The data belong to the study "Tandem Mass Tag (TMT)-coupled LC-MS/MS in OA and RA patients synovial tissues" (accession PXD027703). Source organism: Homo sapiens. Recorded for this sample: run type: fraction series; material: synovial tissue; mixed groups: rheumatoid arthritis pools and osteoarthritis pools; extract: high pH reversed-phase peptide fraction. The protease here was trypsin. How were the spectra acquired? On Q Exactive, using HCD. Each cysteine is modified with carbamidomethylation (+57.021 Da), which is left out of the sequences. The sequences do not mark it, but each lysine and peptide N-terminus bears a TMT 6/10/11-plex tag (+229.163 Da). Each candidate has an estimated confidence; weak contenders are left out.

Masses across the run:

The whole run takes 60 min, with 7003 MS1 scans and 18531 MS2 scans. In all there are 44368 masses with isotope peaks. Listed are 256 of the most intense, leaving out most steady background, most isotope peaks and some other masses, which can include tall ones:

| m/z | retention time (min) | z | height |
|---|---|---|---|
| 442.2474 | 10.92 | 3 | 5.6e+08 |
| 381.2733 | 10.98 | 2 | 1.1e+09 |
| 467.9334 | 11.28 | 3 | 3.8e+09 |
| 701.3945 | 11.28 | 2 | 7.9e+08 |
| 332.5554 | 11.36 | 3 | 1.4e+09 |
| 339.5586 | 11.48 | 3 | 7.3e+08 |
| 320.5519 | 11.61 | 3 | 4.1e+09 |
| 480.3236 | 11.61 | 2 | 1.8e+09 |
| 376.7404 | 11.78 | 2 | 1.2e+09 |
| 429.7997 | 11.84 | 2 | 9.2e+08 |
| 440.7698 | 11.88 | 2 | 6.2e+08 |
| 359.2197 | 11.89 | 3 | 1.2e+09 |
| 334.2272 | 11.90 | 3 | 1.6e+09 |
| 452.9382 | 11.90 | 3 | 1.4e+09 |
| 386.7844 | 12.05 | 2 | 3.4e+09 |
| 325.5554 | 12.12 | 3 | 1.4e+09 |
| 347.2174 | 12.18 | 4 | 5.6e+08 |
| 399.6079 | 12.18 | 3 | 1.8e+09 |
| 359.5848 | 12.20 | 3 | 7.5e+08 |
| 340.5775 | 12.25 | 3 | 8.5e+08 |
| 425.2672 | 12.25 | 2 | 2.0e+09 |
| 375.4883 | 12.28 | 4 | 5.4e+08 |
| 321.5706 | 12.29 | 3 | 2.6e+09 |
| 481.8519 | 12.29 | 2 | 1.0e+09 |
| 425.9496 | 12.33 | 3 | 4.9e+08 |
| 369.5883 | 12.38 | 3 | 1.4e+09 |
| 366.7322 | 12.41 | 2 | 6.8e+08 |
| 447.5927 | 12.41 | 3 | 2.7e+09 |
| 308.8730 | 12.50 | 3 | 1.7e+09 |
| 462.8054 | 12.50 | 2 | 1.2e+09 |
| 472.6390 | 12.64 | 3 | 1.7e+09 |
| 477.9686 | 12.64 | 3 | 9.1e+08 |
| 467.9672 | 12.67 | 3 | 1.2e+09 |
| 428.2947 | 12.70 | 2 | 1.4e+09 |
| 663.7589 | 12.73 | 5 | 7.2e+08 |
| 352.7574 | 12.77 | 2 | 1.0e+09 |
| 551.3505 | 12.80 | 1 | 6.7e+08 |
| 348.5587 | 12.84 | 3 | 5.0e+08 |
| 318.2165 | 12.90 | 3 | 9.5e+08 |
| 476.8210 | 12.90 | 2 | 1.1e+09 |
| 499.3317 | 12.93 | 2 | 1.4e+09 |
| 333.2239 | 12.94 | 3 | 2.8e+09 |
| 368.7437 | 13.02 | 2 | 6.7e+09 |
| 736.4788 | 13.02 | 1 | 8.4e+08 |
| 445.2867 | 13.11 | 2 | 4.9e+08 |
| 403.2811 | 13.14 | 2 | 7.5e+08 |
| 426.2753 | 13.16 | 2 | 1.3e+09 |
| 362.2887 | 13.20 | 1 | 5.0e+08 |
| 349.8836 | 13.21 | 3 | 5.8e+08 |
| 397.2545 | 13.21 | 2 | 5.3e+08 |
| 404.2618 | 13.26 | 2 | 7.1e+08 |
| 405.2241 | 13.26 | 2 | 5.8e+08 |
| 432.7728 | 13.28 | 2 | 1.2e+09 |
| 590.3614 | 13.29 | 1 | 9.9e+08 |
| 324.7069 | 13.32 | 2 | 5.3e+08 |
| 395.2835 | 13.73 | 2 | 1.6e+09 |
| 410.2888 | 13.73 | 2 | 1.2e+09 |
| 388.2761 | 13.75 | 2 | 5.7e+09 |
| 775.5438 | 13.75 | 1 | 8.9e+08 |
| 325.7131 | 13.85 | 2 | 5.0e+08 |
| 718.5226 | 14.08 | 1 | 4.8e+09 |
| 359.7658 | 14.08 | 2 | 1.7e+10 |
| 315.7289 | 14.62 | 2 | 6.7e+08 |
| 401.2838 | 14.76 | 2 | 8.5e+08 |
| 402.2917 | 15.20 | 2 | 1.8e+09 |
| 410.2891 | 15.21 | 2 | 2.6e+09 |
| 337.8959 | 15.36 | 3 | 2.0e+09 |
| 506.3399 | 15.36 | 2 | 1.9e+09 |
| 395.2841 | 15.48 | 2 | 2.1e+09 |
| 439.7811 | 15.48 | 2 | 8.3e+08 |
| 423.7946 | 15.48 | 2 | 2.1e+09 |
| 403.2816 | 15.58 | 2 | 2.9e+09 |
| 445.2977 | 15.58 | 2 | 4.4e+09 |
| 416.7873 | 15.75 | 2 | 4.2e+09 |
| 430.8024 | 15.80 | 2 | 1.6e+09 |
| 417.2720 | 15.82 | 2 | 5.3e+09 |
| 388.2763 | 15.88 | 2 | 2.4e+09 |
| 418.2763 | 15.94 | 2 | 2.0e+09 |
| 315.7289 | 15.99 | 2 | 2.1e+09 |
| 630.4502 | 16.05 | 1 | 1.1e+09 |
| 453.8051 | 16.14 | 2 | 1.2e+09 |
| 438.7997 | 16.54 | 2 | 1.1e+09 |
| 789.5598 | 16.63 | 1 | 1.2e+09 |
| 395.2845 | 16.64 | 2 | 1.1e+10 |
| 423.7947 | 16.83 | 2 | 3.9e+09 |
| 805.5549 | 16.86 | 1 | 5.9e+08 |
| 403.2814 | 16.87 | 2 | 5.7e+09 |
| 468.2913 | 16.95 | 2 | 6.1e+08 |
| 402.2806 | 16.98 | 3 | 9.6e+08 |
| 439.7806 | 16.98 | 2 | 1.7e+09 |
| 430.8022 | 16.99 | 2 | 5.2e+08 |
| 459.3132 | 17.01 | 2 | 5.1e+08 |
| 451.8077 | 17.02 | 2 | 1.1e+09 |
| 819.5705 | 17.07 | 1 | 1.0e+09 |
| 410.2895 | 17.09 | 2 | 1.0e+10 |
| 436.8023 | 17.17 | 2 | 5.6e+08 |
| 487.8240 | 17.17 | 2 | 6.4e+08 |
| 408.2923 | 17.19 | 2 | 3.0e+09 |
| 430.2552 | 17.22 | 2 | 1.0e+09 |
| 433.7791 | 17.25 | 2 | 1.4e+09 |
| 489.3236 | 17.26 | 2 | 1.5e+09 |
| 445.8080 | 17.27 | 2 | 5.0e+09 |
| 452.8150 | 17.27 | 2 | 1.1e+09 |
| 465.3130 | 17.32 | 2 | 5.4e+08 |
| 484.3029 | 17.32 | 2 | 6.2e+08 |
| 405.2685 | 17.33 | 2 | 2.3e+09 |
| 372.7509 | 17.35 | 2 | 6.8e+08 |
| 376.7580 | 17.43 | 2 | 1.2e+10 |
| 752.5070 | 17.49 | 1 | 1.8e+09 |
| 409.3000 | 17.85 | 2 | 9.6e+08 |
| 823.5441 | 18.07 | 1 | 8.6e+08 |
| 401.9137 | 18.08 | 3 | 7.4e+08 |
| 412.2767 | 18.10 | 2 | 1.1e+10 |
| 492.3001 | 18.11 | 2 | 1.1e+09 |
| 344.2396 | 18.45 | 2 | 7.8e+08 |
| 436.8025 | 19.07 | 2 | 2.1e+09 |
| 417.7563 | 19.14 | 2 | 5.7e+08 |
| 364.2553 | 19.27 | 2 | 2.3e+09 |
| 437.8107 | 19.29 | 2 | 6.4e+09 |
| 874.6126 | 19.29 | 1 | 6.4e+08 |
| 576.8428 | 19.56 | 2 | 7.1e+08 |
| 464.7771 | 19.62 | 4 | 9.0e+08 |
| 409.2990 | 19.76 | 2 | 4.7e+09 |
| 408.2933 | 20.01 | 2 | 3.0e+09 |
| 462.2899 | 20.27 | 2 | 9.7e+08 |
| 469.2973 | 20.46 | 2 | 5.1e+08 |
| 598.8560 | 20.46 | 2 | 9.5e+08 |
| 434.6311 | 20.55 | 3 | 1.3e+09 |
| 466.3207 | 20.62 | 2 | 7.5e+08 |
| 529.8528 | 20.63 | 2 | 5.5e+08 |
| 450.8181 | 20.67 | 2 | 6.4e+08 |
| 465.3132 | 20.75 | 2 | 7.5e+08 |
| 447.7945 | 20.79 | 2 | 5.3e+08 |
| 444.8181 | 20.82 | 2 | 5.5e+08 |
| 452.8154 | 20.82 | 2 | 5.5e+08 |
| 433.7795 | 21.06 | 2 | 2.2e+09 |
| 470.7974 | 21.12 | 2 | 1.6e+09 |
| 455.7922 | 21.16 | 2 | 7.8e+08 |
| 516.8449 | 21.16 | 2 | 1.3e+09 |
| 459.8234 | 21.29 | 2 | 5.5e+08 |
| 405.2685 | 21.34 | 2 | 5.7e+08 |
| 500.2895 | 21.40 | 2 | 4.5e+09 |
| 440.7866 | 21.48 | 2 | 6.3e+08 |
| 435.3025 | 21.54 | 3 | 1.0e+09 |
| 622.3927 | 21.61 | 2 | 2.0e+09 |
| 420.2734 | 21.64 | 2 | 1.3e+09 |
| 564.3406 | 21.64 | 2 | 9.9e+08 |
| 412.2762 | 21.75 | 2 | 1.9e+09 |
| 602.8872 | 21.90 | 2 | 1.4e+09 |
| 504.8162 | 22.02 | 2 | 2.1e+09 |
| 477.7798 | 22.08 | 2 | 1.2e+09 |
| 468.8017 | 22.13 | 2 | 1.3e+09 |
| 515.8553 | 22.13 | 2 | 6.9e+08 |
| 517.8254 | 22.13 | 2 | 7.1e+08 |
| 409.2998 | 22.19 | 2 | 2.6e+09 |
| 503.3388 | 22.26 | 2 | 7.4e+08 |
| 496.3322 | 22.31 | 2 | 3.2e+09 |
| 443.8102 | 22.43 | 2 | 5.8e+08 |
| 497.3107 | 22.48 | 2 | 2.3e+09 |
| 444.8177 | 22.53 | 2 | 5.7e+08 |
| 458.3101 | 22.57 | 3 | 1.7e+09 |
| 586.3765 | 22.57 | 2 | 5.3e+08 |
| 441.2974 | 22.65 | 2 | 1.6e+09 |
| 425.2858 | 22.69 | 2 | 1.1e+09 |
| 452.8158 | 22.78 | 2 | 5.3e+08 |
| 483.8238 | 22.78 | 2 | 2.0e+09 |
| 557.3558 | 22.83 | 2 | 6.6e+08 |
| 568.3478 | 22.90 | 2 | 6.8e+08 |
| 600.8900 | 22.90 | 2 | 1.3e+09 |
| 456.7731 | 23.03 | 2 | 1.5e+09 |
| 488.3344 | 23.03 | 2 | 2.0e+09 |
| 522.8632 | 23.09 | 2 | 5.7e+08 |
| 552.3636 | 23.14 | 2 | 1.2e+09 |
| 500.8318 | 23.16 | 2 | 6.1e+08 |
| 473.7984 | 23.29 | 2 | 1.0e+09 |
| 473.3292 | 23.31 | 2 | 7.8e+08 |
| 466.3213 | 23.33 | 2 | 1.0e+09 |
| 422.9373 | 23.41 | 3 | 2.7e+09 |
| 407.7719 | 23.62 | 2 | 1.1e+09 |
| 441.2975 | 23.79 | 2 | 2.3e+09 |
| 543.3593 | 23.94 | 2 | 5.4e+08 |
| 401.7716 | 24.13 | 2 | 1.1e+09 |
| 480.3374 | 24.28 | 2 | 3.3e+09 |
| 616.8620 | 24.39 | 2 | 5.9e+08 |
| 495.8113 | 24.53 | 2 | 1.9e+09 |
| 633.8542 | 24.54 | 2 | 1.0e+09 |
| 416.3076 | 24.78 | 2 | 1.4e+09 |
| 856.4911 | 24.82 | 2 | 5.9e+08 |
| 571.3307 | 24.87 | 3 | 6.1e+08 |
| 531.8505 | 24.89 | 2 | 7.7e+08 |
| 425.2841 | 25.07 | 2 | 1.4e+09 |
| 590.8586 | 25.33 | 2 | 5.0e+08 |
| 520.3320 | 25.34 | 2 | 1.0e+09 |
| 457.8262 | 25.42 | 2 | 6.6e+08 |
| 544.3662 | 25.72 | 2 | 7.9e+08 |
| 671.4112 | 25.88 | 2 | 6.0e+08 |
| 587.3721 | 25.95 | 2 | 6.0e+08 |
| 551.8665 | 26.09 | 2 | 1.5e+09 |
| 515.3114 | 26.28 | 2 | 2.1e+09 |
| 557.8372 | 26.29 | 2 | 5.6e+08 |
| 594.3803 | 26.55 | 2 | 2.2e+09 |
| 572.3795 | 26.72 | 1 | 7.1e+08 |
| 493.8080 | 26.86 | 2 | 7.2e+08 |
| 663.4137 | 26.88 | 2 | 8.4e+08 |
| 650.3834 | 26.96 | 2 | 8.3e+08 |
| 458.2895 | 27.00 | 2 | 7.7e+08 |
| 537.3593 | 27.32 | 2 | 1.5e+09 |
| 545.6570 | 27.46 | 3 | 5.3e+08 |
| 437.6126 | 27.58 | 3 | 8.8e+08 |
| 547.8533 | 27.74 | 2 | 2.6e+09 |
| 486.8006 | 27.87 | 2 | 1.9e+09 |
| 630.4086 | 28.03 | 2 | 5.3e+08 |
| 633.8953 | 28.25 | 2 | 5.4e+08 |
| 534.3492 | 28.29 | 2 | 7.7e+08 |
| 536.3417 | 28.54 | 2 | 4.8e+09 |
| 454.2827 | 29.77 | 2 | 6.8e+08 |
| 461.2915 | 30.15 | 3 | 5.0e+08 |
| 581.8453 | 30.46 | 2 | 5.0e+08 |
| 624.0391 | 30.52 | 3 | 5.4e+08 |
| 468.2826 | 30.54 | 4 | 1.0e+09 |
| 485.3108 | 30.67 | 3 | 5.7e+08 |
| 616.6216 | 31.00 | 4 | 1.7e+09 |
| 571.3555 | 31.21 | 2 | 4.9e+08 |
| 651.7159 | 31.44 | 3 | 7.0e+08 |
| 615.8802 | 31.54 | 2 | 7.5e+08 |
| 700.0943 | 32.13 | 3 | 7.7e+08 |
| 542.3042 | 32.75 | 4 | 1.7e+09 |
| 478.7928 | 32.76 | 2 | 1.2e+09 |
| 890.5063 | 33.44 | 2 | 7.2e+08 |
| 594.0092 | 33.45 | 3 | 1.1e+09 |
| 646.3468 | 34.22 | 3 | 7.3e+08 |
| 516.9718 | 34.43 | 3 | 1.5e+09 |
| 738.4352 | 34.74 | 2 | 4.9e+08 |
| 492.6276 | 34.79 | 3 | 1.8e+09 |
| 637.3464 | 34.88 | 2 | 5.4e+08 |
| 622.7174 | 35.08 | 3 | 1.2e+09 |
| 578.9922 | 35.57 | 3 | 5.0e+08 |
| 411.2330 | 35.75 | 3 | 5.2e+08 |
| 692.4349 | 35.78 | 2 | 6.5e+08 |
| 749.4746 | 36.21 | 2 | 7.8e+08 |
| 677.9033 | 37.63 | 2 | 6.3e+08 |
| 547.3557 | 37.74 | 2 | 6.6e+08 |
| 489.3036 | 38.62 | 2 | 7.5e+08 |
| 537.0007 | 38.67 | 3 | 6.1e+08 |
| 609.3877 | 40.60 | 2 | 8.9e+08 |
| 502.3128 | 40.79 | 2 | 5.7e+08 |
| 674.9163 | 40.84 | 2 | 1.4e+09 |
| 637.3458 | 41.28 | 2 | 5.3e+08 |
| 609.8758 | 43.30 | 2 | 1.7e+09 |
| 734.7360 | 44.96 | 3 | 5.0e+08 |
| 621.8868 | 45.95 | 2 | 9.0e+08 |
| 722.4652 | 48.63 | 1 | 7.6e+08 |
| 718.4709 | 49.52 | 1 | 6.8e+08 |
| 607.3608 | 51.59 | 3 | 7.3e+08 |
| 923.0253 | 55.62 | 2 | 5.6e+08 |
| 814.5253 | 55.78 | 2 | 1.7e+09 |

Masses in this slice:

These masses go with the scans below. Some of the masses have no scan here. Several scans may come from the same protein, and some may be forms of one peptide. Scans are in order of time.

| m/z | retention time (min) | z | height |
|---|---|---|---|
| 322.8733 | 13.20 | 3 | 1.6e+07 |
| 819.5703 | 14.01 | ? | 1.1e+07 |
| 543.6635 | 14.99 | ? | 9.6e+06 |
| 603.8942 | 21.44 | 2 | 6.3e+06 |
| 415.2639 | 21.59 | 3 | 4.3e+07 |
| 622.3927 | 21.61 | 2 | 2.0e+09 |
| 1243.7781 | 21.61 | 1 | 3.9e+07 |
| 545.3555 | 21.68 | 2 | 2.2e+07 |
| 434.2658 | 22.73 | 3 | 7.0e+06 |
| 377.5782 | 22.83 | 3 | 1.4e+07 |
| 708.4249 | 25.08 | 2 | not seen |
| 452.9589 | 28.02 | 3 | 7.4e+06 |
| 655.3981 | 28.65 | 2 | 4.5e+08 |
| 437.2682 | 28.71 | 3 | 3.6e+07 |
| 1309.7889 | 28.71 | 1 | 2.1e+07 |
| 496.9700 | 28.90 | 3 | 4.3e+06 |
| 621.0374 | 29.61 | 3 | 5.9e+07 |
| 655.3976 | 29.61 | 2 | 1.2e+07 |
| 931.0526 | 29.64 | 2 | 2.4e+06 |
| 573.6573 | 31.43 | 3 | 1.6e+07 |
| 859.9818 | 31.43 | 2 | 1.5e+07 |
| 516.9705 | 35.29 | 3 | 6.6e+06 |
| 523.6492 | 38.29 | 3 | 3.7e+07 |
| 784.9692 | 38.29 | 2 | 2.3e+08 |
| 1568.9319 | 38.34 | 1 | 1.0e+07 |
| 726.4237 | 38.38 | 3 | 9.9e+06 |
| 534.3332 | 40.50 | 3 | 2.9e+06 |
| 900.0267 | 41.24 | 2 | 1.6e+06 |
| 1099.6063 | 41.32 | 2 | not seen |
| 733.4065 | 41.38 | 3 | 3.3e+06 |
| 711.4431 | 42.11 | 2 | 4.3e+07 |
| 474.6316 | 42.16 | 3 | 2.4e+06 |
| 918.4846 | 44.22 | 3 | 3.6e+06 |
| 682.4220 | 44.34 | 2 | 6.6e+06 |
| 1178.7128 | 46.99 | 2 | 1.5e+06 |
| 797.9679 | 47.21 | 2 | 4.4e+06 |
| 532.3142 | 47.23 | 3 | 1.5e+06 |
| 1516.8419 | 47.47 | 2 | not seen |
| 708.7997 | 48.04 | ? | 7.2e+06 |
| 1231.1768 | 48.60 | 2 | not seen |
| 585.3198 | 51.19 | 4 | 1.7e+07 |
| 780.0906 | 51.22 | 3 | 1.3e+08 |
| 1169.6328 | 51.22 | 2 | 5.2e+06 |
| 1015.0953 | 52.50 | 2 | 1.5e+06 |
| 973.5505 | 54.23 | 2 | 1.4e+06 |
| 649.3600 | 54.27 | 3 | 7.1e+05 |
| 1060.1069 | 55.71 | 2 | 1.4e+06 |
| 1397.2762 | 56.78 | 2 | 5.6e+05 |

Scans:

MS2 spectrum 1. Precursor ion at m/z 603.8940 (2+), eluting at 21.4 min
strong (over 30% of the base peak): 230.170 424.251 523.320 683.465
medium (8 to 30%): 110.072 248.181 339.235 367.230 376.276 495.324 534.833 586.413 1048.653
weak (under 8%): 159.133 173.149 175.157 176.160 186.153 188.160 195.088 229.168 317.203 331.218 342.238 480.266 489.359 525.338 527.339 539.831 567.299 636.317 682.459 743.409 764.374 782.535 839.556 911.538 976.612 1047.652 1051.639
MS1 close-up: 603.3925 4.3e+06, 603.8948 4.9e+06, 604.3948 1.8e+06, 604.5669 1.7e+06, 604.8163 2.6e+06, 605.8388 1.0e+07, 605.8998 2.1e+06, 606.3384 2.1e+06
Annotated peaks: 376.276 (y1), 489.359 (y2), 586.413 (y3), 683.465 (y4), 342.238 (y4++), 782.535 (y5), 839.556 (y6), 367.230 (b1), 424.251 (b2), 523.320 (b3), 339.235 (a1), 495.324 (a3), 110.072 (H immonium), 230.170 (intact tag)
Call: HGVPPLK via the M+1 peak, probability 99%
From: Golgi-associated plant pathogenesis-related protein 1 (GLIPR2, Q9H4G4)

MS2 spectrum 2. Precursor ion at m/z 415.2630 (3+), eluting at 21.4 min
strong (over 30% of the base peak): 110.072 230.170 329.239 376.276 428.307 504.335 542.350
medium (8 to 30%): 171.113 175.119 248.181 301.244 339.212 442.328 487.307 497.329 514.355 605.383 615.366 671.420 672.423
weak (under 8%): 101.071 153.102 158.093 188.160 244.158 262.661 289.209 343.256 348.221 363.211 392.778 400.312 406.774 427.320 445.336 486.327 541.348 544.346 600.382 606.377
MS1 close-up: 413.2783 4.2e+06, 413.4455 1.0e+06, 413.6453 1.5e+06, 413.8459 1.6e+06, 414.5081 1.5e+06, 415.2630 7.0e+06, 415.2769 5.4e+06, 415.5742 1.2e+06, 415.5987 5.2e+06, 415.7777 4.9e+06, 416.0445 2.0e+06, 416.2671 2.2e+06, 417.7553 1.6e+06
Annotated peaks: 376.276 (y1), 504.335 (y2), 605.383 (y3), 329.239 (b1), 428.307 (b2), 542.350 (b3), 486.327 (y2-H2O), 487.307 (y2-NH3), 244.158 (y2-NH3++), 301.244 (a1), 400.312 (a2), 514.355 (a3), 101.071 (Q immonium), 230.170 (intact tag)
Call: VVNPTQK, probability 99%
From: Alpha-1-antitrypsin (SERPINA1, P01009) (or a close relative)

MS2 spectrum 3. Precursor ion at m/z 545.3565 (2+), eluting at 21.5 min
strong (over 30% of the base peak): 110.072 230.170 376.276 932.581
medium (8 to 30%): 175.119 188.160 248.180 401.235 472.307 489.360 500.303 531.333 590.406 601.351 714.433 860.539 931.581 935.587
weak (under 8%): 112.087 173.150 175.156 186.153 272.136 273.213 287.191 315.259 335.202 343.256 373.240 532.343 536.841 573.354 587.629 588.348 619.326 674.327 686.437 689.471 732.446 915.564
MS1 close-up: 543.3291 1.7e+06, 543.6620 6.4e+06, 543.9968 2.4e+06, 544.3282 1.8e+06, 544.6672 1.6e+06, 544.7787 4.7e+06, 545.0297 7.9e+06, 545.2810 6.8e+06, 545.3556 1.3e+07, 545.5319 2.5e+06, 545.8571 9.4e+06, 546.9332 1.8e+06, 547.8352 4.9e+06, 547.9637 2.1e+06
Annotated peaks: 376.276 (y1), 343.256 (b1), 714.433 (b6), 315.259 (a1), 686.437 (a6), 536.841 (precursor-NH3++), 230.170 (intact tag)
Call: LASGGVK, probability 80%
From: Steryl-sulfatase (STS, P08842), if the peptide is right

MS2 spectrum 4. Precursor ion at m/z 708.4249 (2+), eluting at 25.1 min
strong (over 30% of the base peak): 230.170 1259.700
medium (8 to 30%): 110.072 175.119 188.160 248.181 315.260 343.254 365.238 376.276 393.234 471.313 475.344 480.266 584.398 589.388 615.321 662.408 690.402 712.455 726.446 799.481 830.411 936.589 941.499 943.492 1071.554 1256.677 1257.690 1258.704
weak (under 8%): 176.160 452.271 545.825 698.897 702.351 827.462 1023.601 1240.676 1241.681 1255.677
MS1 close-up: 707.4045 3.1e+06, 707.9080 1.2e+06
Annotated peaks: 376.276 (y1), 475.344 (y2), 589.388 (y3), 726.446 (y4), 936.589 (y6), 393.234 (b1), 480.266 (b2), 690.402 (b4), 827.462 (b5), 941.499 (b6), 365.238 (a1), 452.271 (a2), 662.408 (a4), 110.072 (H immonium), 230.170 (intact tag)
Call: YSPLHNVK, probability 99%
From: Prolyl endopeptidase (PREP, P48147)

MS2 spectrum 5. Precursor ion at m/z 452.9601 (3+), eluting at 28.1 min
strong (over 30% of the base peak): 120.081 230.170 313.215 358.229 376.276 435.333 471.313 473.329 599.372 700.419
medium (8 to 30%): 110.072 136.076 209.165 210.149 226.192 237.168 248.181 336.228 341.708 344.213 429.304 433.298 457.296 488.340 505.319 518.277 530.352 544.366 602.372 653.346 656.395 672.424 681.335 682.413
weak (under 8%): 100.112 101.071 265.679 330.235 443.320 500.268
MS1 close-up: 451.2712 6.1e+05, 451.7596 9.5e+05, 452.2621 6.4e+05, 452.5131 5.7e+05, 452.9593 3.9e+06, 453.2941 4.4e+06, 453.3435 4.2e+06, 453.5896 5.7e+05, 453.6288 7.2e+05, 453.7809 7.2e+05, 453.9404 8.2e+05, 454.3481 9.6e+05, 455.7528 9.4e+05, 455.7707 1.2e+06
Annotated peaks: 376.276 (y1), 473.329 (y2), 237.168 (y2++), 544.366 (y3), 358.229 (b1), 471.313 (b2), 599.372 (b3), 700.419 (b4), 682.413 (b4-H2O), 330.235 (a1), 443.320 (a2), 672.424 (a4), 101.071 (Q immonium), 230.170 (intact tag)
Call: QLQTLAPK, probability 99%
From: 5'-3' exonuclease PLD3 (PLD3, Q8IV08)

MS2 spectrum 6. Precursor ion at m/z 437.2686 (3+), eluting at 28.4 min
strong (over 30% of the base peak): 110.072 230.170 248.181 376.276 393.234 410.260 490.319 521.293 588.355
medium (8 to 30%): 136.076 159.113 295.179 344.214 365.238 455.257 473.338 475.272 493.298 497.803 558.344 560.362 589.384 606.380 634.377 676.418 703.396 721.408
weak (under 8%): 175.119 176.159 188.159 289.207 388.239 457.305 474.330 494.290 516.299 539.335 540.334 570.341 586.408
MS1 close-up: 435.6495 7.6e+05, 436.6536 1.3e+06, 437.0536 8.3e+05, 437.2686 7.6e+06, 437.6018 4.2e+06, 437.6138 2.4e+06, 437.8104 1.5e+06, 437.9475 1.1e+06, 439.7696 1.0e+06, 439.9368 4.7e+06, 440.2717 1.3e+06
Annotated peaks: 376.276 (y1), 490.319 (y2), 589.384 (y3), 676.418 (y4), 393.234 (b1), 521.293 (b2), 634.377 (b3), 721.408 (b4), 703.396 (b4-H2O), 365.238 (a1), 493.298 (a2), 606.380 (a3), 136.076 (Y immonium), 230.170 (intact tag)
Call: YQISVNK, probability 99%
From: Fibrinogen beta chain (FGB, P02675)

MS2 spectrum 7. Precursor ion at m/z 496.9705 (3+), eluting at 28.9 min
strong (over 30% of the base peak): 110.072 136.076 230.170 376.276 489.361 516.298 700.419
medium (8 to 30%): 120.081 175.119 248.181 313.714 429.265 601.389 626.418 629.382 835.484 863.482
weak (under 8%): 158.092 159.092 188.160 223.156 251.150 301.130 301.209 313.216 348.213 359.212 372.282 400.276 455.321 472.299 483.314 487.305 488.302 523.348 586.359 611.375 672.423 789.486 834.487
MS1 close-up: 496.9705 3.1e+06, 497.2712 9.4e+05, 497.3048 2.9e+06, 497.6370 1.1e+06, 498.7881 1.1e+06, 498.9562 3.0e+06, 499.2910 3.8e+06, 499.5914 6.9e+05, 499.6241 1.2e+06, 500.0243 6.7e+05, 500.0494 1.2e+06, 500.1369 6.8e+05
Annotated peaks: 376.276 (y1), 489.361 (y2), 626.418 (y3), 313.714 (y3++), 789.486 (y4), 487.305 (y6++), 301.209 (b1), 429.265 (b2), 516.298 (b3), 629.382 (b4), 700.419 (b5), 863.482 (b6), 611.375 (b4-H2O), 488.302 (a3), 601.389 (a4), 672.423 (a5), 835.484 (a6), 223.156 (internal HL-CO), 251.150 (internal HL), 301.130 (internal YH), 110.072 (H immonium), 136.076 (Y immonium), 230.170 (intact tag)
Call: AQSIAYHLK, probability 99%
From: SPARC-like protein 1 (SPARCL1, Q14515)

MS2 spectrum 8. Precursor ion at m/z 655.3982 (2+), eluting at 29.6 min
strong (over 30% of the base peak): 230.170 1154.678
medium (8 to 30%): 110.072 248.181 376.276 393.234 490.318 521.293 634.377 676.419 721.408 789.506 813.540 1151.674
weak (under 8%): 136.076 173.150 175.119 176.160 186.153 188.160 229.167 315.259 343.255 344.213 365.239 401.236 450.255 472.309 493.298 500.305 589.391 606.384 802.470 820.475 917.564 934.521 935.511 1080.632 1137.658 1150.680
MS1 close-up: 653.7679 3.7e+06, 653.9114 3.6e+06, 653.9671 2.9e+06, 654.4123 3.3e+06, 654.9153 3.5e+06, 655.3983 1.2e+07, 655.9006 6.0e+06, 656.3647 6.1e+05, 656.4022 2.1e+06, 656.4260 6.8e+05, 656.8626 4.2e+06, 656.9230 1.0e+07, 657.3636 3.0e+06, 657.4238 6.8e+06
Same neutral mass as scan 6, at another charge. Shared peaks include scan 6's b1, b2, b3, b4, y1, y2, y3 and y4.
Annotated peaks: 376.276 (y1), 490.318 (y2), 589.391 (y3), 676.419 (y4), 789.506 (y5), 917.564 (y6), 393.234 (b1), 521.293 (b2), 634.377 (b3), 721.408 (b4), 820.475 (b5), 934.521 (b6), 472.309 (y2-H2O), 802.470 (b5-H2O), 365.239 (a1), 493.298 (a2), 606.384 (a3), 136.076 (Y immonium), 230.170 (intact tag)
Call: YQISVNK, probability 99%
From: Fibrinogen beta chain (FGB, P02675)

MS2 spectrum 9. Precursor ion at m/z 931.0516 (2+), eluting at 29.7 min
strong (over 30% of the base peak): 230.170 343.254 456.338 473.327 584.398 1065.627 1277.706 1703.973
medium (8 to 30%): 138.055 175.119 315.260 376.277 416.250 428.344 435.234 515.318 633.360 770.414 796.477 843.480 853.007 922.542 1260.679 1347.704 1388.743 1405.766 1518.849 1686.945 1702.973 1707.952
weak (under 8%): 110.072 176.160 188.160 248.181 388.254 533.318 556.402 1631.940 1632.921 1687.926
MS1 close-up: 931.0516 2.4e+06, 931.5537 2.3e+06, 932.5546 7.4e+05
Annotated peaks: 175.119 (y1), 435.234 (y3), 1065.627 (y7), 533.318 (y7++), 1277.706 (y9), 1405.766 (y10), 1518.849 (y11), 343.254 (b1), 456.338 (b2), 584.398 (b3), 796.477 (b5), 1260.679 (y9-NH3), 1388.743 (y10-NH3), 315.260 (a1), 428.344 (a2), 556.402 (a3), 922.542 (precursor-NH3++), 843.480 (internal PDSSVK), 230.170 (intact tag)
Call: LIQPDSSVKPYR, probability 99%
From: Fibrinogen beta chain (FGB, P02675)

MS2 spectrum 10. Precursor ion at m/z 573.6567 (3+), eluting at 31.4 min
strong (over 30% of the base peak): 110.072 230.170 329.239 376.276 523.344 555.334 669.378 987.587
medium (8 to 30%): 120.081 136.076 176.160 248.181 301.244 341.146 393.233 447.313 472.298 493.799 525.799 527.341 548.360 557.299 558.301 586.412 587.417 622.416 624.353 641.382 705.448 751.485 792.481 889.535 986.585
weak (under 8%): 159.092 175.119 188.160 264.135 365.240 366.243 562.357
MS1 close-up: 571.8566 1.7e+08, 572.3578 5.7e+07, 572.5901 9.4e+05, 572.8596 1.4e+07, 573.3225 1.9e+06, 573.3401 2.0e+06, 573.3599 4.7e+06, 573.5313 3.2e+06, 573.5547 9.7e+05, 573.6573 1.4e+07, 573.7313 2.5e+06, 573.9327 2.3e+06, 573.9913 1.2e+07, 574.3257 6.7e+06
Annotated peaks: 376.276 (y1), 523.344 (y2), 622.416 (y3), 525.799 (y7++), 329.239 (b1), 555.334 (b3), 669.378 (b4), 705.448 (y4-CH4SO), 792.481 (y5-CH4SO), 889.535 (y6-CH4SO), 986.585 (y7-CH4SO), 493.799 (y7-CH4SO++), 301.244 (a1), 527.341 (a3), 641.382 (a4), 341.146 (internal PEN), 120.081 (F immonium), 230.170 (intact tag)
Call: VPENPPSM(+15.99)VFK, probability 99%
From: Transgelin (TAGLN, Q01995)

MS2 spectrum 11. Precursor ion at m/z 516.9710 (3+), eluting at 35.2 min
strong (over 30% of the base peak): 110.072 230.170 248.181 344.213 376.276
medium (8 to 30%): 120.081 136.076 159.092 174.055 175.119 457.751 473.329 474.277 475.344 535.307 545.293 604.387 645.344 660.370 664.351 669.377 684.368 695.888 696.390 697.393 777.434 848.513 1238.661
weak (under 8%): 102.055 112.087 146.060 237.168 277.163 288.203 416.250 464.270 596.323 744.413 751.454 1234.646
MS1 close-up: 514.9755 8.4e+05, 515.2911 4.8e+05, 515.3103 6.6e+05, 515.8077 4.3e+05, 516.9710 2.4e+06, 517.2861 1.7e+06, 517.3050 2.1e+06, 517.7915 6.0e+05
Annotated peaks: 376.276 (y1), 475.344 (y2), 604.387 (y3), 751.454 (y4), 848.513 (y5), 416.250 (b1), 545.293 (b2), 684.368 (b3-NH3), 102.055 (E immonium), 112.087 (R-NH3 immonium), 120.081 (F immonium), 159.092 (W immonium), 230.170 (intact tag)
Call: WERPFEVK, probability 99%
From: Alpha-1-antitrypsin (SERPINA1, P01009)

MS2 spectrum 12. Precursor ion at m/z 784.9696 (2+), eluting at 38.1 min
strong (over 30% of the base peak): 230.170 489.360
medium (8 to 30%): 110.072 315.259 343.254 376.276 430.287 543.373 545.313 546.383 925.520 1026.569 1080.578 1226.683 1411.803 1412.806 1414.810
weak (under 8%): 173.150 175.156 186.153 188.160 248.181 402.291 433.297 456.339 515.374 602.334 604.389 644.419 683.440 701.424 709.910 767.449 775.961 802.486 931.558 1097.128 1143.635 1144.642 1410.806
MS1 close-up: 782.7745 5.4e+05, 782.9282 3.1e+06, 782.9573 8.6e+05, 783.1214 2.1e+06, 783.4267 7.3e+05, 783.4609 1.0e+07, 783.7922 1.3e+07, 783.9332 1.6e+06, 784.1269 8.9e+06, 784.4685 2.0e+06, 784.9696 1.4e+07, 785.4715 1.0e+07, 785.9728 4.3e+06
Annotated peaks: 376.276 (y1), 489.360 (y2), 604.389 (y3), 767.449 (y4), 925.520 (y6), 1026.569 (y7), 1226.683 (y9), 343.254 (b1), 430.287 (b2), 543.373 (b3), 644.419 (b4), 802.486 (b6), 1080.578 (b8), 315.259 (a1), 402.291 (a2), 515.374 (a3), 775.961 (precursor-H2O++), 230.170 (intact tag)
Call: LSITGTYDLK, probability 99%
From: Alpha-1-antitrypsin (SERPINA1, P01009)

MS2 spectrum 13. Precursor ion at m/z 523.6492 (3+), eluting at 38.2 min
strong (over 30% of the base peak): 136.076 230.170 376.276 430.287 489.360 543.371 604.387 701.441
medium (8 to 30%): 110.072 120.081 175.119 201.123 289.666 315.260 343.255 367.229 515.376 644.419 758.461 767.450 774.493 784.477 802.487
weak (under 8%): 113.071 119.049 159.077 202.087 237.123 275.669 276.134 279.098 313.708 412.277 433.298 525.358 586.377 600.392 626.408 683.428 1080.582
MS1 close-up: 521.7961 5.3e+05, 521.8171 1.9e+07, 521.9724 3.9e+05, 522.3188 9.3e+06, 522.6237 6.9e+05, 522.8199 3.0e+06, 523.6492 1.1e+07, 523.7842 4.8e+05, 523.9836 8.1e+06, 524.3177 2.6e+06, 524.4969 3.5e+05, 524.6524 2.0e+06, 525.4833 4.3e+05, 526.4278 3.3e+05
The same neutral mass as scan 12, at another charge and at about the same time. Recurring here: scan 12's b3, b4, b6, b8, y1, y2, y3 and y4.
Annotated peaks: 376.276 (y1), 489.360 (y2), 604.387 (y3), 767.450 (y4), 343.255 (b1), 430.287 (b2), 543.371 (b3), 644.419 (b4), 701.441 (b5), 802.487 (b6), 1080.582 (b8), 586.377 (y3-H2O), 412.277 (b2-H2O), 525.358 (b3-H2O), 626.408 (b4-H2O), 683.428 (b5-H2O), 784.477 (b6-H2O), 315.260 (a1), 515.376 (a3), 774.493 (a6), 159.077 (internal TG), 201.123 (internal SI), 279.098 (internal YD), 136.076 (Y immonium), 230.170 (intact tag)
Call: LSITGTYDLK, probability 99%
From: Alpha-1-antitrypsin (SERPINA1, P01009)

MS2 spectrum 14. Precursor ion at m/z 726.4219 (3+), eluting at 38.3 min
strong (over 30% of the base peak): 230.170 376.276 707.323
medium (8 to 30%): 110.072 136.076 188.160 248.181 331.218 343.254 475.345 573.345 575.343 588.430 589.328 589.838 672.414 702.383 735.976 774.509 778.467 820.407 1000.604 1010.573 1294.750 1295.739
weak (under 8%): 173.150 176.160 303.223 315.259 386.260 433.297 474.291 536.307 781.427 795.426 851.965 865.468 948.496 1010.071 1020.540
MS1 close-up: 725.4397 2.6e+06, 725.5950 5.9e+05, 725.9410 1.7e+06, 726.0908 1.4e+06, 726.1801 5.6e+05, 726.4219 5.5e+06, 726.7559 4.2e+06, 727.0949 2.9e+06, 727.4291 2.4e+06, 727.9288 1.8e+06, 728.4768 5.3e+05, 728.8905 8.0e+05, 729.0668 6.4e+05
Annotated peaks: 376.276 (y1), 475.345 (y2), 588.430 (y3), 774.509 (y4), 1000.604 (y6), 735.976 (y8++), 331.218 (b1), 707.323 (b4), 820.407 (b5), 702.383 (b8++), 795.426 (b9++), 851.965 (b10++), 303.223 (a1), 230.170 (intact tag)
Call: TCTDIKPEWLVK, probability 90%
From: ATP-dependent RNA helicase DHX15 (DHX15, O43143)

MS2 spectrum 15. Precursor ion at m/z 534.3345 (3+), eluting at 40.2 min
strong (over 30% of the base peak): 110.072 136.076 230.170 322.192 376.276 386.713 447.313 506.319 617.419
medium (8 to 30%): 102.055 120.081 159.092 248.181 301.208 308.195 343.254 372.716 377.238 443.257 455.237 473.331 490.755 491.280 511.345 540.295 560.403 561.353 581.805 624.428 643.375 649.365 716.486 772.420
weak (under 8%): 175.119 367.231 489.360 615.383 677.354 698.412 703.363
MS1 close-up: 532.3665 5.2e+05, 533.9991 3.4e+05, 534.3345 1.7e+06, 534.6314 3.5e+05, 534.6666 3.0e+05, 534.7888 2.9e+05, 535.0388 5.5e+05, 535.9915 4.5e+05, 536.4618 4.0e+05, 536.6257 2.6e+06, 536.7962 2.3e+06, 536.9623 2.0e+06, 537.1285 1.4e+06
Annotated peaks: 376.276 (y1), 447.313 (y2), 560.403 (y3), 617.419 (y4), 716.486 (y5), 343.254 (b1), 506.319 (b2), 643.375 (b3), 322.192 (b3++), 772.420 (b4), 386.713 (b4++), 443.257 (b5++), 615.383 (a3), 102.055 (E immonium), 110.072 (H immonium), 136.076 (Y immonium), 230.170 (intact tag)
Call: LYHELVGLAK, probability 99%
From: Rho GTPase-activating protein 45 (ARHGAP45, Q92619)

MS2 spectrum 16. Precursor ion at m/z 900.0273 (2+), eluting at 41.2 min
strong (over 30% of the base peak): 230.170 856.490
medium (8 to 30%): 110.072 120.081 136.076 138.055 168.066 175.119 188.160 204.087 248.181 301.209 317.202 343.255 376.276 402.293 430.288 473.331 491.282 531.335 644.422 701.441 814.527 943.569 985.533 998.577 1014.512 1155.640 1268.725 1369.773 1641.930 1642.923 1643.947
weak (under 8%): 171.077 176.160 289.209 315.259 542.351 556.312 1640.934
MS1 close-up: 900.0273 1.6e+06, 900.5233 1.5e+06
Annotated peaks: 175.119 (y1), 856.490 (y8), 985.533 (y9), 1155.640 (y11), 1268.725 (y12), 1369.773 (y13), 317.202 (b1), 430.288 (b2), 531.335 (b3), 644.422 (b4), 701.441 (b5), 814.527 (b6), 943.569 (b7), 556.312 (y5-NH3), 289.209 (a1), 402.293 (a2), 230.170 (intact tag)
Call: SLTLGIEPVSPTSLR, probability 99%
From: Vasorin (VASN, Q6EMK4)

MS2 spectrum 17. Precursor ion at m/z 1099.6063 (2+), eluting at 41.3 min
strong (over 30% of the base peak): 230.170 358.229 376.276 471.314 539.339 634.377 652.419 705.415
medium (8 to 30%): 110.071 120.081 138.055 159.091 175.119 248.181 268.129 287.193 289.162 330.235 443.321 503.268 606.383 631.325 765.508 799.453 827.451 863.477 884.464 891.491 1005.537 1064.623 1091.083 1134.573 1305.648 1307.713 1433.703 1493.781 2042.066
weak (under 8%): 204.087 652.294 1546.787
Annotated peaks: 376.276 (y1), 539.339 (y2), 652.419 (y3), 765.508 (y4), 1064.623 (y7), 1307.713 (y9), 358.229 (b1), 471.314 (b2), 634.377 (b3), 705.415 (b4), 891.491 (b5), 1005.537 (b6), 1134.573 (b7), 1305.648 (b9), 1433.703 (b10), 1546.787 (b11), 330.235 (a1), 443.321 (a2), 606.383 (a3), 1091.083 (precursor-NH3++), 159.091 (W immonium), 230.170 (intact tag)
Call: QLYAWNEGNQIIYK, probability 99%
From: Olfactomedin-like protein 1 (OLFML1, Q6UWY5)

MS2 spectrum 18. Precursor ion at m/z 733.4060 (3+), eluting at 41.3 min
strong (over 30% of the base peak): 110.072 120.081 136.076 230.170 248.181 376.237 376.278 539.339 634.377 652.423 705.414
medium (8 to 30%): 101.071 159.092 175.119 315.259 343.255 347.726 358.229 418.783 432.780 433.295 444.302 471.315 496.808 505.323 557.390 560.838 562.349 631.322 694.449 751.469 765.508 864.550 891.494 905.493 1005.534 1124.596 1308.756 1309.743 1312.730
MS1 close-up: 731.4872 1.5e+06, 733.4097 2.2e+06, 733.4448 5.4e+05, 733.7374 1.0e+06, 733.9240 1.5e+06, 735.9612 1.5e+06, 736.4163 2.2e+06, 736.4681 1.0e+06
Same neutral mass as scan 17, at another charge and at about the same time. Shared peaks include scan 17's b3, b4, b5, b6, y1, y2, y3 and y4.
Annotated peaks: 376.278 (y1), 539.339 (y2), 652.423 (y3), 765.508 (y4), 358.229 (b1), 471.315 (b2), 634.377 (b3), 705.414 (b4), 891.494 (b5), 1005.534 (b6), 101.071 (Q immonium), 136.076 (Y immonium), 159.092 (W immonium), 230.170 (intact tag)
Call: QLYAWNEGNQIIYK, probability 99%
From: Olfactomedin-like protein 1 (OLFML1, Q6UWY5)

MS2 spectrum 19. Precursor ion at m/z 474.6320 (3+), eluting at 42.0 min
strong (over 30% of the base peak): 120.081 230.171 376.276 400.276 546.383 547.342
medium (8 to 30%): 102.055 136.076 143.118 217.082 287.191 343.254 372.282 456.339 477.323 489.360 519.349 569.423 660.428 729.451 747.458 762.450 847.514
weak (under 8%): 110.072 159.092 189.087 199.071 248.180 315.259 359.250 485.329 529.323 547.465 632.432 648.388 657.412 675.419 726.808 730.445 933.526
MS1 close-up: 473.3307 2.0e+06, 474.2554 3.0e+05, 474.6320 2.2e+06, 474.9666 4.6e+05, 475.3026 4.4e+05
Annotated peaks: 376.276 (y1), 489.360 (y2), 546.383 (y3), 675.419 (y4), 762.450 (y5), 287.191 (b1), 400.276 (b2), 547.342 (b3), 660.428 (b4), 747.458 (b5), 933.526 (b7), 359.250 (y1-NH3), 657.412 (y4-H2O), 729.451 (b5-H2O), 372.282 (a2), 519.349 (a3), 632.432 (a4), 189.087 (internal SE-CO), 199.071 (internal SE-H2O), 217.082 (internal SE), 102.055 (E immonium), 120.081 (F immonium), 230.171 (intact tag)
Call: GLFLSEGLK, probability 99%
From: Alpha-1-antitrypsin (SERPINA1, P01009)

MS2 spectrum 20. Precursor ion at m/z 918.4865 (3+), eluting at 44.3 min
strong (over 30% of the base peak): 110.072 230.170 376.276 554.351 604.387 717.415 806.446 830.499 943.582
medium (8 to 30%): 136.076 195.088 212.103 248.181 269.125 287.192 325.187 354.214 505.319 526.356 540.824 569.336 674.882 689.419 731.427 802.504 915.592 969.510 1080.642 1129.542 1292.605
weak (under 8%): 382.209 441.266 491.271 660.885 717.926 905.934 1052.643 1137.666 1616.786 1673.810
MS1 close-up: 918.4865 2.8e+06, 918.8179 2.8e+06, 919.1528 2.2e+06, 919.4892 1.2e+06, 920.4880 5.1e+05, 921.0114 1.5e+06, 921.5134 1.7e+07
Annotated peaks: 376.276 (y1), 505.319 (y2), 604.387 (y3), 806.446 (y5), 969.510 (y6), 1129.542 (y7), 1292.605 (y8), 1616.786 (y11), 1673.810 (y12), 905.934 (y13++), 287.192 (b1), 441.266 (b3), 554.351 (b4), 717.415 (b5), 830.499 (b6), 943.582 (b7), 1080.642 (b8), 540.824 (b8++), 1137.666 (b9), 569.336 (b9++), 674.882 (b11++), 731.427 (b12++), 526.356 (a4), 689.419 (a5), 802.504 (a6), 915.592 (a7), 1052.643 (a8), 195.088 (internal HG), 212.103 (internal PN), 269.125 (internal GPN), 325.187 (internal PNL), 382.209 (internal GPNL), 110.072 (H immonium), 136.076 (Y immonium), 230.170 (intact tag)
Call: GPGLYLIHGPNLYCYSDVEK, probability 99%
From: Hemopexin (HPX, P02790)

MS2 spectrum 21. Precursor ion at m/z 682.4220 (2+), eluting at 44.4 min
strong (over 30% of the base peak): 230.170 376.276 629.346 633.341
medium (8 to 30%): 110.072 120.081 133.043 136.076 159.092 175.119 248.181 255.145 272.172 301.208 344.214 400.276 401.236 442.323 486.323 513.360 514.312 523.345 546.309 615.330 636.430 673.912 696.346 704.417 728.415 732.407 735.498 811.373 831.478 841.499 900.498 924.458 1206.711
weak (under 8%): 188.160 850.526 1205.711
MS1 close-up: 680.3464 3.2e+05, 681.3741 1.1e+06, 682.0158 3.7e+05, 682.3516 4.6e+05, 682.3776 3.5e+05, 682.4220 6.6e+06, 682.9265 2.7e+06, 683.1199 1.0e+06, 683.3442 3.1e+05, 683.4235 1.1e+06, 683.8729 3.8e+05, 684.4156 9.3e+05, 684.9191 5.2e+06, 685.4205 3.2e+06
Annotated peaks: 376.276 (y1), 523.345 (y2), 636.430 (y3), 735.498 (y4), 850.526 (y5), 344.214 (b1), 401.236 (b2), 629.346 (b4), 728.415 (b5), 841.499 (b6), 486.323 (a3), 673.912 (precursor-NH3++), 120.081 (F immonium), 230.170 (intact tag)
Call: NGLDVLFK, probability 99%
From: Mitochondrial 2-oxoglutarate/malate carrier protein (SLC25A11, Q02978)

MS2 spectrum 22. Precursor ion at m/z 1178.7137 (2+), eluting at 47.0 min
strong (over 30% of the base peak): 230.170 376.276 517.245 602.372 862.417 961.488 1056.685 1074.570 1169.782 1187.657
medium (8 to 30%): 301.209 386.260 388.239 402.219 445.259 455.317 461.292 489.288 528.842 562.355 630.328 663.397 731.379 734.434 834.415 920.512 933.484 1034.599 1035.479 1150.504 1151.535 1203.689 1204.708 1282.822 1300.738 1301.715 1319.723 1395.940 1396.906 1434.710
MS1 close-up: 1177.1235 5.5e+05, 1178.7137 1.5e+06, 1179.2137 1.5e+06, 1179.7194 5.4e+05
Annotated peaks: 376.276 (y1), 602.372 (y3), 1056.685 (y5), 1395.940 (y8), 402.219 (b2), 517.245 (b3), 630.328 (b4), 731.379 (b5), 862.417 (b6), 961.488 (b7), 1074.570 (b8), 1187.657 (b9), 1300.738 (b10), 455.317 (internal PK), 230.170 (intact tag)
Call: GDDITMVLILPKPEK, probability 99%
From: Antithrombin-III (SERPINC1, P01008)

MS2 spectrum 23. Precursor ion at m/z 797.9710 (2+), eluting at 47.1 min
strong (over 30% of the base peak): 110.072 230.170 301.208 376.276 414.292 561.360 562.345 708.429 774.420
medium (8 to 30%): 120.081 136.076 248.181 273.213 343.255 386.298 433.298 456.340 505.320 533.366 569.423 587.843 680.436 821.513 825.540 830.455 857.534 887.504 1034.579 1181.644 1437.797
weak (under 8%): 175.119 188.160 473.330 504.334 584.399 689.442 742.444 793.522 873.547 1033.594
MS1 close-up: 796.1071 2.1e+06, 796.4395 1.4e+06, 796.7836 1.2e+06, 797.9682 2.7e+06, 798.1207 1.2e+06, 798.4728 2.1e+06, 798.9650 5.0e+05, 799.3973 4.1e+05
Annotated peaks: 376.276 (y1), 433.298 (y2), 562.345 (y3), 774.420 (y5), 887.504 (y6), 1034.579 (y7), 1181.644 (y8), 301.208 (b1), 414.292 (b2), 561.360 (b3), 708.429 (b4), 821.513 (b5), 1033.594 (b7), 273.213 (a1), 386.298 (a2), 533.366 (a3), 680.436 (a4), 793.522 (a5), 120.081 (F immonium), 230.170 (intact tag)
Call: AIFFLPDEGK, probability 99%
From: Alpha-1-antitrypsin (SERPINA1, P01009)

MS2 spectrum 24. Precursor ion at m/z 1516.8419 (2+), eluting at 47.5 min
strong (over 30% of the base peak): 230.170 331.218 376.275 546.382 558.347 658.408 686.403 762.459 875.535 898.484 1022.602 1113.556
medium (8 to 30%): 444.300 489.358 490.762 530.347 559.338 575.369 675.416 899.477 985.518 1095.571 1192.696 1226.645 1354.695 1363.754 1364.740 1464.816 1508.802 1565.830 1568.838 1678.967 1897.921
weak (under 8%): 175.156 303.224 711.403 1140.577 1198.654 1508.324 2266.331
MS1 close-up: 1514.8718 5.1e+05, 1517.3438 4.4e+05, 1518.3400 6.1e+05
Against scan 19, this peptide measures about 1610.80 Da heavier. Shared peaks include that scan's y1, y2, y3, y4 and y5.
Annotated peaks: 376.275 (y1), 489.358 (y2), 546.382 (y3), 675.416 (y4), 762.459 (y5), 875.535 (y6), 1022.602 (y7), 1192.696 (y9), 1363.754 (y11), 1464.816 (y12), 1678.967 (y14), 331.218 (b1), 444.300 (b2), 558.347 (b3), 686.403 (b4), 898.484 (b6), 985.518 (b7), 1113.556 (b8), 1226.645 (b9), 1354.695 (b10), 1568.838 (b12), 658.408 (y4-NH3), 1095.571 (b8-H2O), 303.224 (a1), 530.347 (a3), 1198.654 (a9), 1508.324 (precursor-NH3++), 230.170 (intact tag)
Call: TLNQPDSQLQLTTGNGLFLSEGLK, probability 99%
From: Alpha-1-antitrypsin (SERPINA1, P01009)

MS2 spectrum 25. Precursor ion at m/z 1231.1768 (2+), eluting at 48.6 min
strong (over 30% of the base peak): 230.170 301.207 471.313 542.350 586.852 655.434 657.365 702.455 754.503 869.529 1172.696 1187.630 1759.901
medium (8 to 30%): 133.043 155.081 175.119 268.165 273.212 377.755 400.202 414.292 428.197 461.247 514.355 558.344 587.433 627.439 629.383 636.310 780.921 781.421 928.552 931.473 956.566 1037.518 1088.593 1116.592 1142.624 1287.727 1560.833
Annotated peaks: 175.119 (y1), 636.310 (y5), 1759.901 (y15), 587.433 (b1), 702.455 (b2), 928.552 (b4), 230.170 (intact tag)
Call: KDPELWGSVLLESNPYR, probability 90%
From: Clathrin heavy chain 1 (CLTC, Q00610)

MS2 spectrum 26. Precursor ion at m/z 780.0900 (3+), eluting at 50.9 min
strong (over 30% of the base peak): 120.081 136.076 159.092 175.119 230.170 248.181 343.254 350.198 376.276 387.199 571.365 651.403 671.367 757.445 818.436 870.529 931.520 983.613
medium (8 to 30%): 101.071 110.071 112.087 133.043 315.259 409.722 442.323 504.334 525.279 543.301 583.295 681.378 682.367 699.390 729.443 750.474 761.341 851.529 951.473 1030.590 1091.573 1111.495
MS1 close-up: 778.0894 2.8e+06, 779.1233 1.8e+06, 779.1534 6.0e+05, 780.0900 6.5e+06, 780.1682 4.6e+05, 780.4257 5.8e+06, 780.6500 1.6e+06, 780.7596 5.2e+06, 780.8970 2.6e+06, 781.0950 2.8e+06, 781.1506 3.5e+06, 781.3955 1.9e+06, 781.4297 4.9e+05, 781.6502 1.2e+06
Annotated peaks: 175.119 (y1), 387.199 (y3), 543.301 (y4), 699.390 (y6), 350.198 (y6++), 343.254 (b1), 442.323 (b2), 571.365 (b3), 757.445 (b4), 870.529 (b5), 983.613 (b6), 583.295 (y5-NH3), 681.378 (y6-H2O), 682.367 (y6-NH3), 951.473 (y9-NH3), 1111.495 (y10-NH3), 315.259 (a1), 525.279 (internal PDVGR), 101.071 (Q immonium), 112.087 (R-NH3 immonium), 133.043 (C(cam) immonium), 159.092 (W immonium), 230.170 (intact tag)
Call: LVEWIIVQCGPDVGRPDR, probability 99%
From: Transgelin (TAGLN, Q01995)

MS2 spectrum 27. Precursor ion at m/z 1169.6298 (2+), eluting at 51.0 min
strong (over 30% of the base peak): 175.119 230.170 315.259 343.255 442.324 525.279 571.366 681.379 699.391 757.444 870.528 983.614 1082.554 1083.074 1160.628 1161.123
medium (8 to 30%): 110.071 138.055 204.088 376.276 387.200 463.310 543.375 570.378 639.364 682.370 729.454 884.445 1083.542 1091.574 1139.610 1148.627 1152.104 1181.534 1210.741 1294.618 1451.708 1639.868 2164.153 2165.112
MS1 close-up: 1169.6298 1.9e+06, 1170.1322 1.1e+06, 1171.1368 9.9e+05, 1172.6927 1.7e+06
The same neutral mass as scan 26, in a different charge state and at about the same time. The peaks in common include that scan's b2, b3, b4, b5, b6, y1, y3 and y6.
Annotated peaks: 175.119 (y1), 387.200 (y3), 699.391 (y6), 884.445 (y15++), 343.255 (b1), 442.324 (b2), 571.366 (b3), 757.444 (b4), 870.528 (b5), 983.614 (b6), 1210.741 (b8), 1639.868 (b12), 2164.153 (b17), 681.379 (y6-H2O), 682.370 (y6-NH3), 1451.708 (y13-NH3), 315.259 (a1), 543.375 (a3), 729.454 (a4), 1160.628 (precursor-H2O++), 1161.123 (precursor-NH3++), 525.279 (internal PDVGR), 230.170 (intact tag)
Call: LVEWIIVQCGPDVGRPDR, probability 99%
From: Transgelin (TAGLN, Q01995)

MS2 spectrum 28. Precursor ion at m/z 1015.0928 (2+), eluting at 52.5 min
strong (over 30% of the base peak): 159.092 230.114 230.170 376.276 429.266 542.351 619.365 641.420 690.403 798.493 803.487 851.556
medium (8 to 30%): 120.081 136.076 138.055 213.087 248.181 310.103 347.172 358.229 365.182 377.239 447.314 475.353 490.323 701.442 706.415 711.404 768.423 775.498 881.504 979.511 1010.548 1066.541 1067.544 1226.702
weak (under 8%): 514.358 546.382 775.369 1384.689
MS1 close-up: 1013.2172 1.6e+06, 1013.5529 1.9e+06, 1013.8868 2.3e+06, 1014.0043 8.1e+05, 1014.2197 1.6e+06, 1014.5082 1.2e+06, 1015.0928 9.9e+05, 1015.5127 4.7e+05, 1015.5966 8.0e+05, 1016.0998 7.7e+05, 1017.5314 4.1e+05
Annotated peaks: 376.276 (y1), 701.442 (y4), 798.493 (y5), 1226.702 (y9), 377.239 (b1), 490.323 (b2), 619.365 (b3), 690.403 (b4), 803.487 (b5), 120.081 (F immonium), 230.170 (intact tag)
Call: FLEAIPMSIPPEVK, probability 99%
From: Alpha-1-antitrypsin (SERPINA1, P01009)

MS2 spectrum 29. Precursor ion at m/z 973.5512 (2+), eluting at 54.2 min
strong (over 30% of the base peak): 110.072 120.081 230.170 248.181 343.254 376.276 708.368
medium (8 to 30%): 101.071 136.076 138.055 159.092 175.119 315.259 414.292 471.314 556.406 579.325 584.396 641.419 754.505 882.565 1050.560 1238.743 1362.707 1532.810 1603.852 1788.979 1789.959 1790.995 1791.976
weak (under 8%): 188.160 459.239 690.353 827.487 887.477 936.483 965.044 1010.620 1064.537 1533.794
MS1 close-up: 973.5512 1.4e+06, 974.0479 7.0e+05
Annotated peaks: 175.119 (y1), 579.325 (y5), 708.368 (y6), 936.483 (y8), 1064.537 (y9), 1362.707 (y12), 1532.810 (y14), 1603.852 (y15), 343.254 (b1), 414.292 (b2), 471.314 (b3), 584.396 (b4), 641.419 (b5), 754.505 (b6), 882.565 (b7), 1010.620 (b8), 1238.743 (b10), 690.353 (y6-H2O), 315.259 (a1), 556.406 (a4), 965.044 (precursor-NH3++), 101.071 (Q immonium), 120.081 (F immonium), 230.170 (intact tag)
Call: LAGLGLQQLDEGLFSR, probability 99%
From: Vasorin (VASN, Q6EMK4)

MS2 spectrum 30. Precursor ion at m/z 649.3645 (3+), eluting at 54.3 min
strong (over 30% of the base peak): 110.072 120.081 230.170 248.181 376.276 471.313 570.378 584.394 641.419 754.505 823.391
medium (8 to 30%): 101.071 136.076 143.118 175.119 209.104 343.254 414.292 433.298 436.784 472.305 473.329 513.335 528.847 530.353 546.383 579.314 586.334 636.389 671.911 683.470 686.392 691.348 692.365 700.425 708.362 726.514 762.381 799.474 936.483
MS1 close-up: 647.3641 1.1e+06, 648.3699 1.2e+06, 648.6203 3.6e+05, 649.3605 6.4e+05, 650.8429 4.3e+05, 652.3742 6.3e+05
The same neutral mass as scan 29, at another charge and at about the same time. Recurring here: scan 29's b3, b4, b5, b6, y1, y5, y6 and y8.
Annotated peaks: 175.119 (y1), 579.314 (y5), 708.362 (y6), 823.391 (y7), 936.483 (y8), 343.254 (b1), 414.292 (b2), 471.313 (b3), 584.394 (b4), 641.419 (b5), 754.505 (b6), 691.348 (y6-NH3), 101.071 (Q immonium), 120.081 (F immonium), 230.170 (intact tag)
Call: LAGLGLQQLDEGLFSR, probability 90%
From: Vasorin (VASN, Q6EMK4)

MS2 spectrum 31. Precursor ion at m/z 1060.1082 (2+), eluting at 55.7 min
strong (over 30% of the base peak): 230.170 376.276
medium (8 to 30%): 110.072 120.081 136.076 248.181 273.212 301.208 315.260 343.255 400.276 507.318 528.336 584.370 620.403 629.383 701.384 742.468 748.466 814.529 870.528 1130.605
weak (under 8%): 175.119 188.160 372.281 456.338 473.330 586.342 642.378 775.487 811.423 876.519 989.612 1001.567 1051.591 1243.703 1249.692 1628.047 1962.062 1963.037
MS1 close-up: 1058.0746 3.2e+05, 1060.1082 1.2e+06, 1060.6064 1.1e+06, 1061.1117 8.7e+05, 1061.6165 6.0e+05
Annotated peaks: 376.276 (y1), 507.318 (y2), 620.403 (y3), 748.466 (y4), 876.519 (y5), 989.612 (y6), 1249.692 (y8), 301.208 (b1), 400.276 (b2), 528.336 (b3), 629.383 (b4), 742.468 (b5), 870.528 (b6), 1001.567 (b7), 1130.605 (b8), 1243.703 (b9), 273.212 (a1), 372.281 (a2), 1051.591 (precursor-NH3++), 230.170 (intact tag)
Call: AVQTLQMELQQIMK, probability 99%
From: Glutamine--fructose-6-phosphate aminotransferase [isomerizing] 1 (GFPT1, Q06210)

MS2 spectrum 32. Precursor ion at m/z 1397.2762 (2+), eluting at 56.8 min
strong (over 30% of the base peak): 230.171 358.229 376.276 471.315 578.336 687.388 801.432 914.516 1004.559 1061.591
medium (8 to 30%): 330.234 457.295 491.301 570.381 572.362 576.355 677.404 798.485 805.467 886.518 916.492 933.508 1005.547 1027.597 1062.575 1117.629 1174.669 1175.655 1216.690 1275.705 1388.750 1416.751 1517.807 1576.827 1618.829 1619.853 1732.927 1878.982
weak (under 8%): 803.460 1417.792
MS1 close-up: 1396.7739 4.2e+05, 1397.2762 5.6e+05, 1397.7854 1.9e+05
Annotated peaks: 376.276 (y1), 491.301 (y2), 578.336 (y3), 677.404 (y4), 805.467 (y5), 933.508 (y6), 1004.559 (y7), 1117.629 (y8), 1216.690 (y9), 358.229 (b1), 471.315 (b2), 572.362 (b3), 687.388 (b4), 801.432 (b5), 914.516 (b6), 1061.591 (b7), 1174.669 (b8), 1275.705 (b9), 1576.827 (b12), 916.492 (y6-NH3), 330.234 (a1), 886.518 (a6), 230.171 (intact tag)
Call: QITDNIFLTTAEVIAQQVSDK via the M+1 peak, probability 99%
From: NADP-dependent malic enzyme (ME1, P48163)

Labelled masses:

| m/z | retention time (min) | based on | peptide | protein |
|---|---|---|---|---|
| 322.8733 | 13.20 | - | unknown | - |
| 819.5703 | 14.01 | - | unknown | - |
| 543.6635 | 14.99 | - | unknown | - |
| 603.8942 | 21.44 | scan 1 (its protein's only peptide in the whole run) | HGVPPLK via the M+1 peak | GLIPR2 (rests on one peptide) |
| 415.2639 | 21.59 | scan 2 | VVNPTQK | SERPINA1 (or a close relative) |
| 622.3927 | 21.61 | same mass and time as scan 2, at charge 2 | VVNPTQK | SERPINA1 (or a close relative) |
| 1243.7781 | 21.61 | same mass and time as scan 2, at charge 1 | VVNPTQK | SERPINA1 (or a close relative) |
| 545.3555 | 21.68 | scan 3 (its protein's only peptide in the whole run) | LASGGVK (uncertain) | STS, if the peptide is right (rests on one peptide) |
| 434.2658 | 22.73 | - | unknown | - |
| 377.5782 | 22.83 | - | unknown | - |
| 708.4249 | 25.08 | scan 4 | YSPLHNVK | PREP |
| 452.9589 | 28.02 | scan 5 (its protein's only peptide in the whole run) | QLQTLAPK | PLD3 (rests on one peptide) |
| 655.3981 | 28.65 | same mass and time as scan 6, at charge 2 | YQISVNK | FGB |
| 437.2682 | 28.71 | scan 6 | YQISVNK | FGB |
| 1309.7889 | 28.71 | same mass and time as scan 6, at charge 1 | YQISVNK | FGB |
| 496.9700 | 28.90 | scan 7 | AQSIAYHLK | SPARCL1 |
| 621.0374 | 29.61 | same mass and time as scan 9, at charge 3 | LIQPDSSVKPYR | FGB |
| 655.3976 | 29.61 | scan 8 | YQISVNK | FGB |
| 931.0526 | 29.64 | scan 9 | LIQPDSSVKPYR | FGB |
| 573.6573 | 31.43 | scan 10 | VPENPPSM(+15.99)VFK | TAGLN |
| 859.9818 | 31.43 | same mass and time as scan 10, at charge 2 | VPENPPSM(+15.99)VFK | TAGLN |
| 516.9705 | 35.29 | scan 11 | WERPFEVK | SERPINA1 |
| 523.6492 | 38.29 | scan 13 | LSITGTYDLK | SERPINA1 |
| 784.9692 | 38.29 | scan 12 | LSITGTYDLK | SERPINA1 |
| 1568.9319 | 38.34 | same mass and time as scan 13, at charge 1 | LSITGTYDLK | SERPINA1 |
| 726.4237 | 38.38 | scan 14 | TCTDIKPEWLVK | DHX15 |
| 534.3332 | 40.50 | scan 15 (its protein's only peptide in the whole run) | LYHELVGLAK | ARHGAP45 (rests on one peptide) |
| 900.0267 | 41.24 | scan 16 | SLTLGIEPVSPTSLR | VASN |
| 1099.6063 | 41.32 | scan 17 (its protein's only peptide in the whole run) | QLYAWNEGNQIIYK | OLFML1 (rests on one peptide) |
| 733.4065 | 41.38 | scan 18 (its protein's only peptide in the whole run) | QLYAWNEGNQIIYK | OLFML1 (rests on one peptide) |
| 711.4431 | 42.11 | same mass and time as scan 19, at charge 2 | GLFLSEGLK | SERPINA1 |
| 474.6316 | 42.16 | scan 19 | GLFLSEGLK | SERPINA1 |
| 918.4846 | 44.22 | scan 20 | GPGLYLIHGPNLYCYSDVEK | HPX |
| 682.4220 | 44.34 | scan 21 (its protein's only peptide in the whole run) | NGLDVLFK | SLC25A11 (rests on one peptide) |
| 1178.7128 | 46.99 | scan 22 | GDDITMVLILPKPEK | SERPINC1 |
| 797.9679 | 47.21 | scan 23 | AIFFLPDEGK | SERPINA1 |
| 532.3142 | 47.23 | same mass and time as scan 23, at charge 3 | AIFFLPDEGK | SERPINA1 |
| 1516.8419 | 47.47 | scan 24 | TLNQPDSQLQLTTGNGLFLSEGLK | SERPINA1 |
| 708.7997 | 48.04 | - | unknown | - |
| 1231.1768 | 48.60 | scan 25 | KDPELWGSVLLESNPYR | CLTC |
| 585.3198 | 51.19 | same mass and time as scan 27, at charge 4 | LVEWIIVQCGPDVGRPDR | TAGLN |
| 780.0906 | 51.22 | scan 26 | LVEWIIVQCGPDVGRPDR | TAGLN |
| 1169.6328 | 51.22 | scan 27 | LVEWIIVQCGPDVGRPDR | TAGLN |
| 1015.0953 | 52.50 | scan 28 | FLEAIPMSIPPEVK | SERPINA1 |
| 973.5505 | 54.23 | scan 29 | LAGLGLQQLDEGLFSR | VASN |
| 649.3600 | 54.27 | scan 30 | LAGLGLQQLDEGLFSR | VASN |
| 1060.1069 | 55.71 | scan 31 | AVQTLQMELQQIMK | GFPT1 |
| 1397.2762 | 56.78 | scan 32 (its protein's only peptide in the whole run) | QITDNIFLTTAEVIAQQVSDK via the M+1 peak | ME1 (rests on one peptide) |

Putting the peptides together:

- Scans 2, 11, 12, 13, 19, 23, 24 and 28: 7 peptides of Alpha-1-antitrypsin (SERPINA1, P01009). These scans cover residues 126-149, 218-225, 274-283, 315-324, 376-389 and 412-418 of its 418 residues. 1 of the peptides could also come from a close relative.
- Scans 6, 8 and 9: 2 peptides of Fibrinogen beta chain (FGB, P02675). These scans cover residues 256-267 and 368-374 of its 491 residues.
- Scans 10, 26 and 27: 2 peptides of Transgelin (TAGLN, Q01995). These scans cover residues 30-47 and 79-89 of its 201 residues.
- Scans 16, 29 and 30: 2 peptides of Vasorin (VASN, Q6EMK4). These scans cover residues 199-214 and 463-477 of its 673 residues.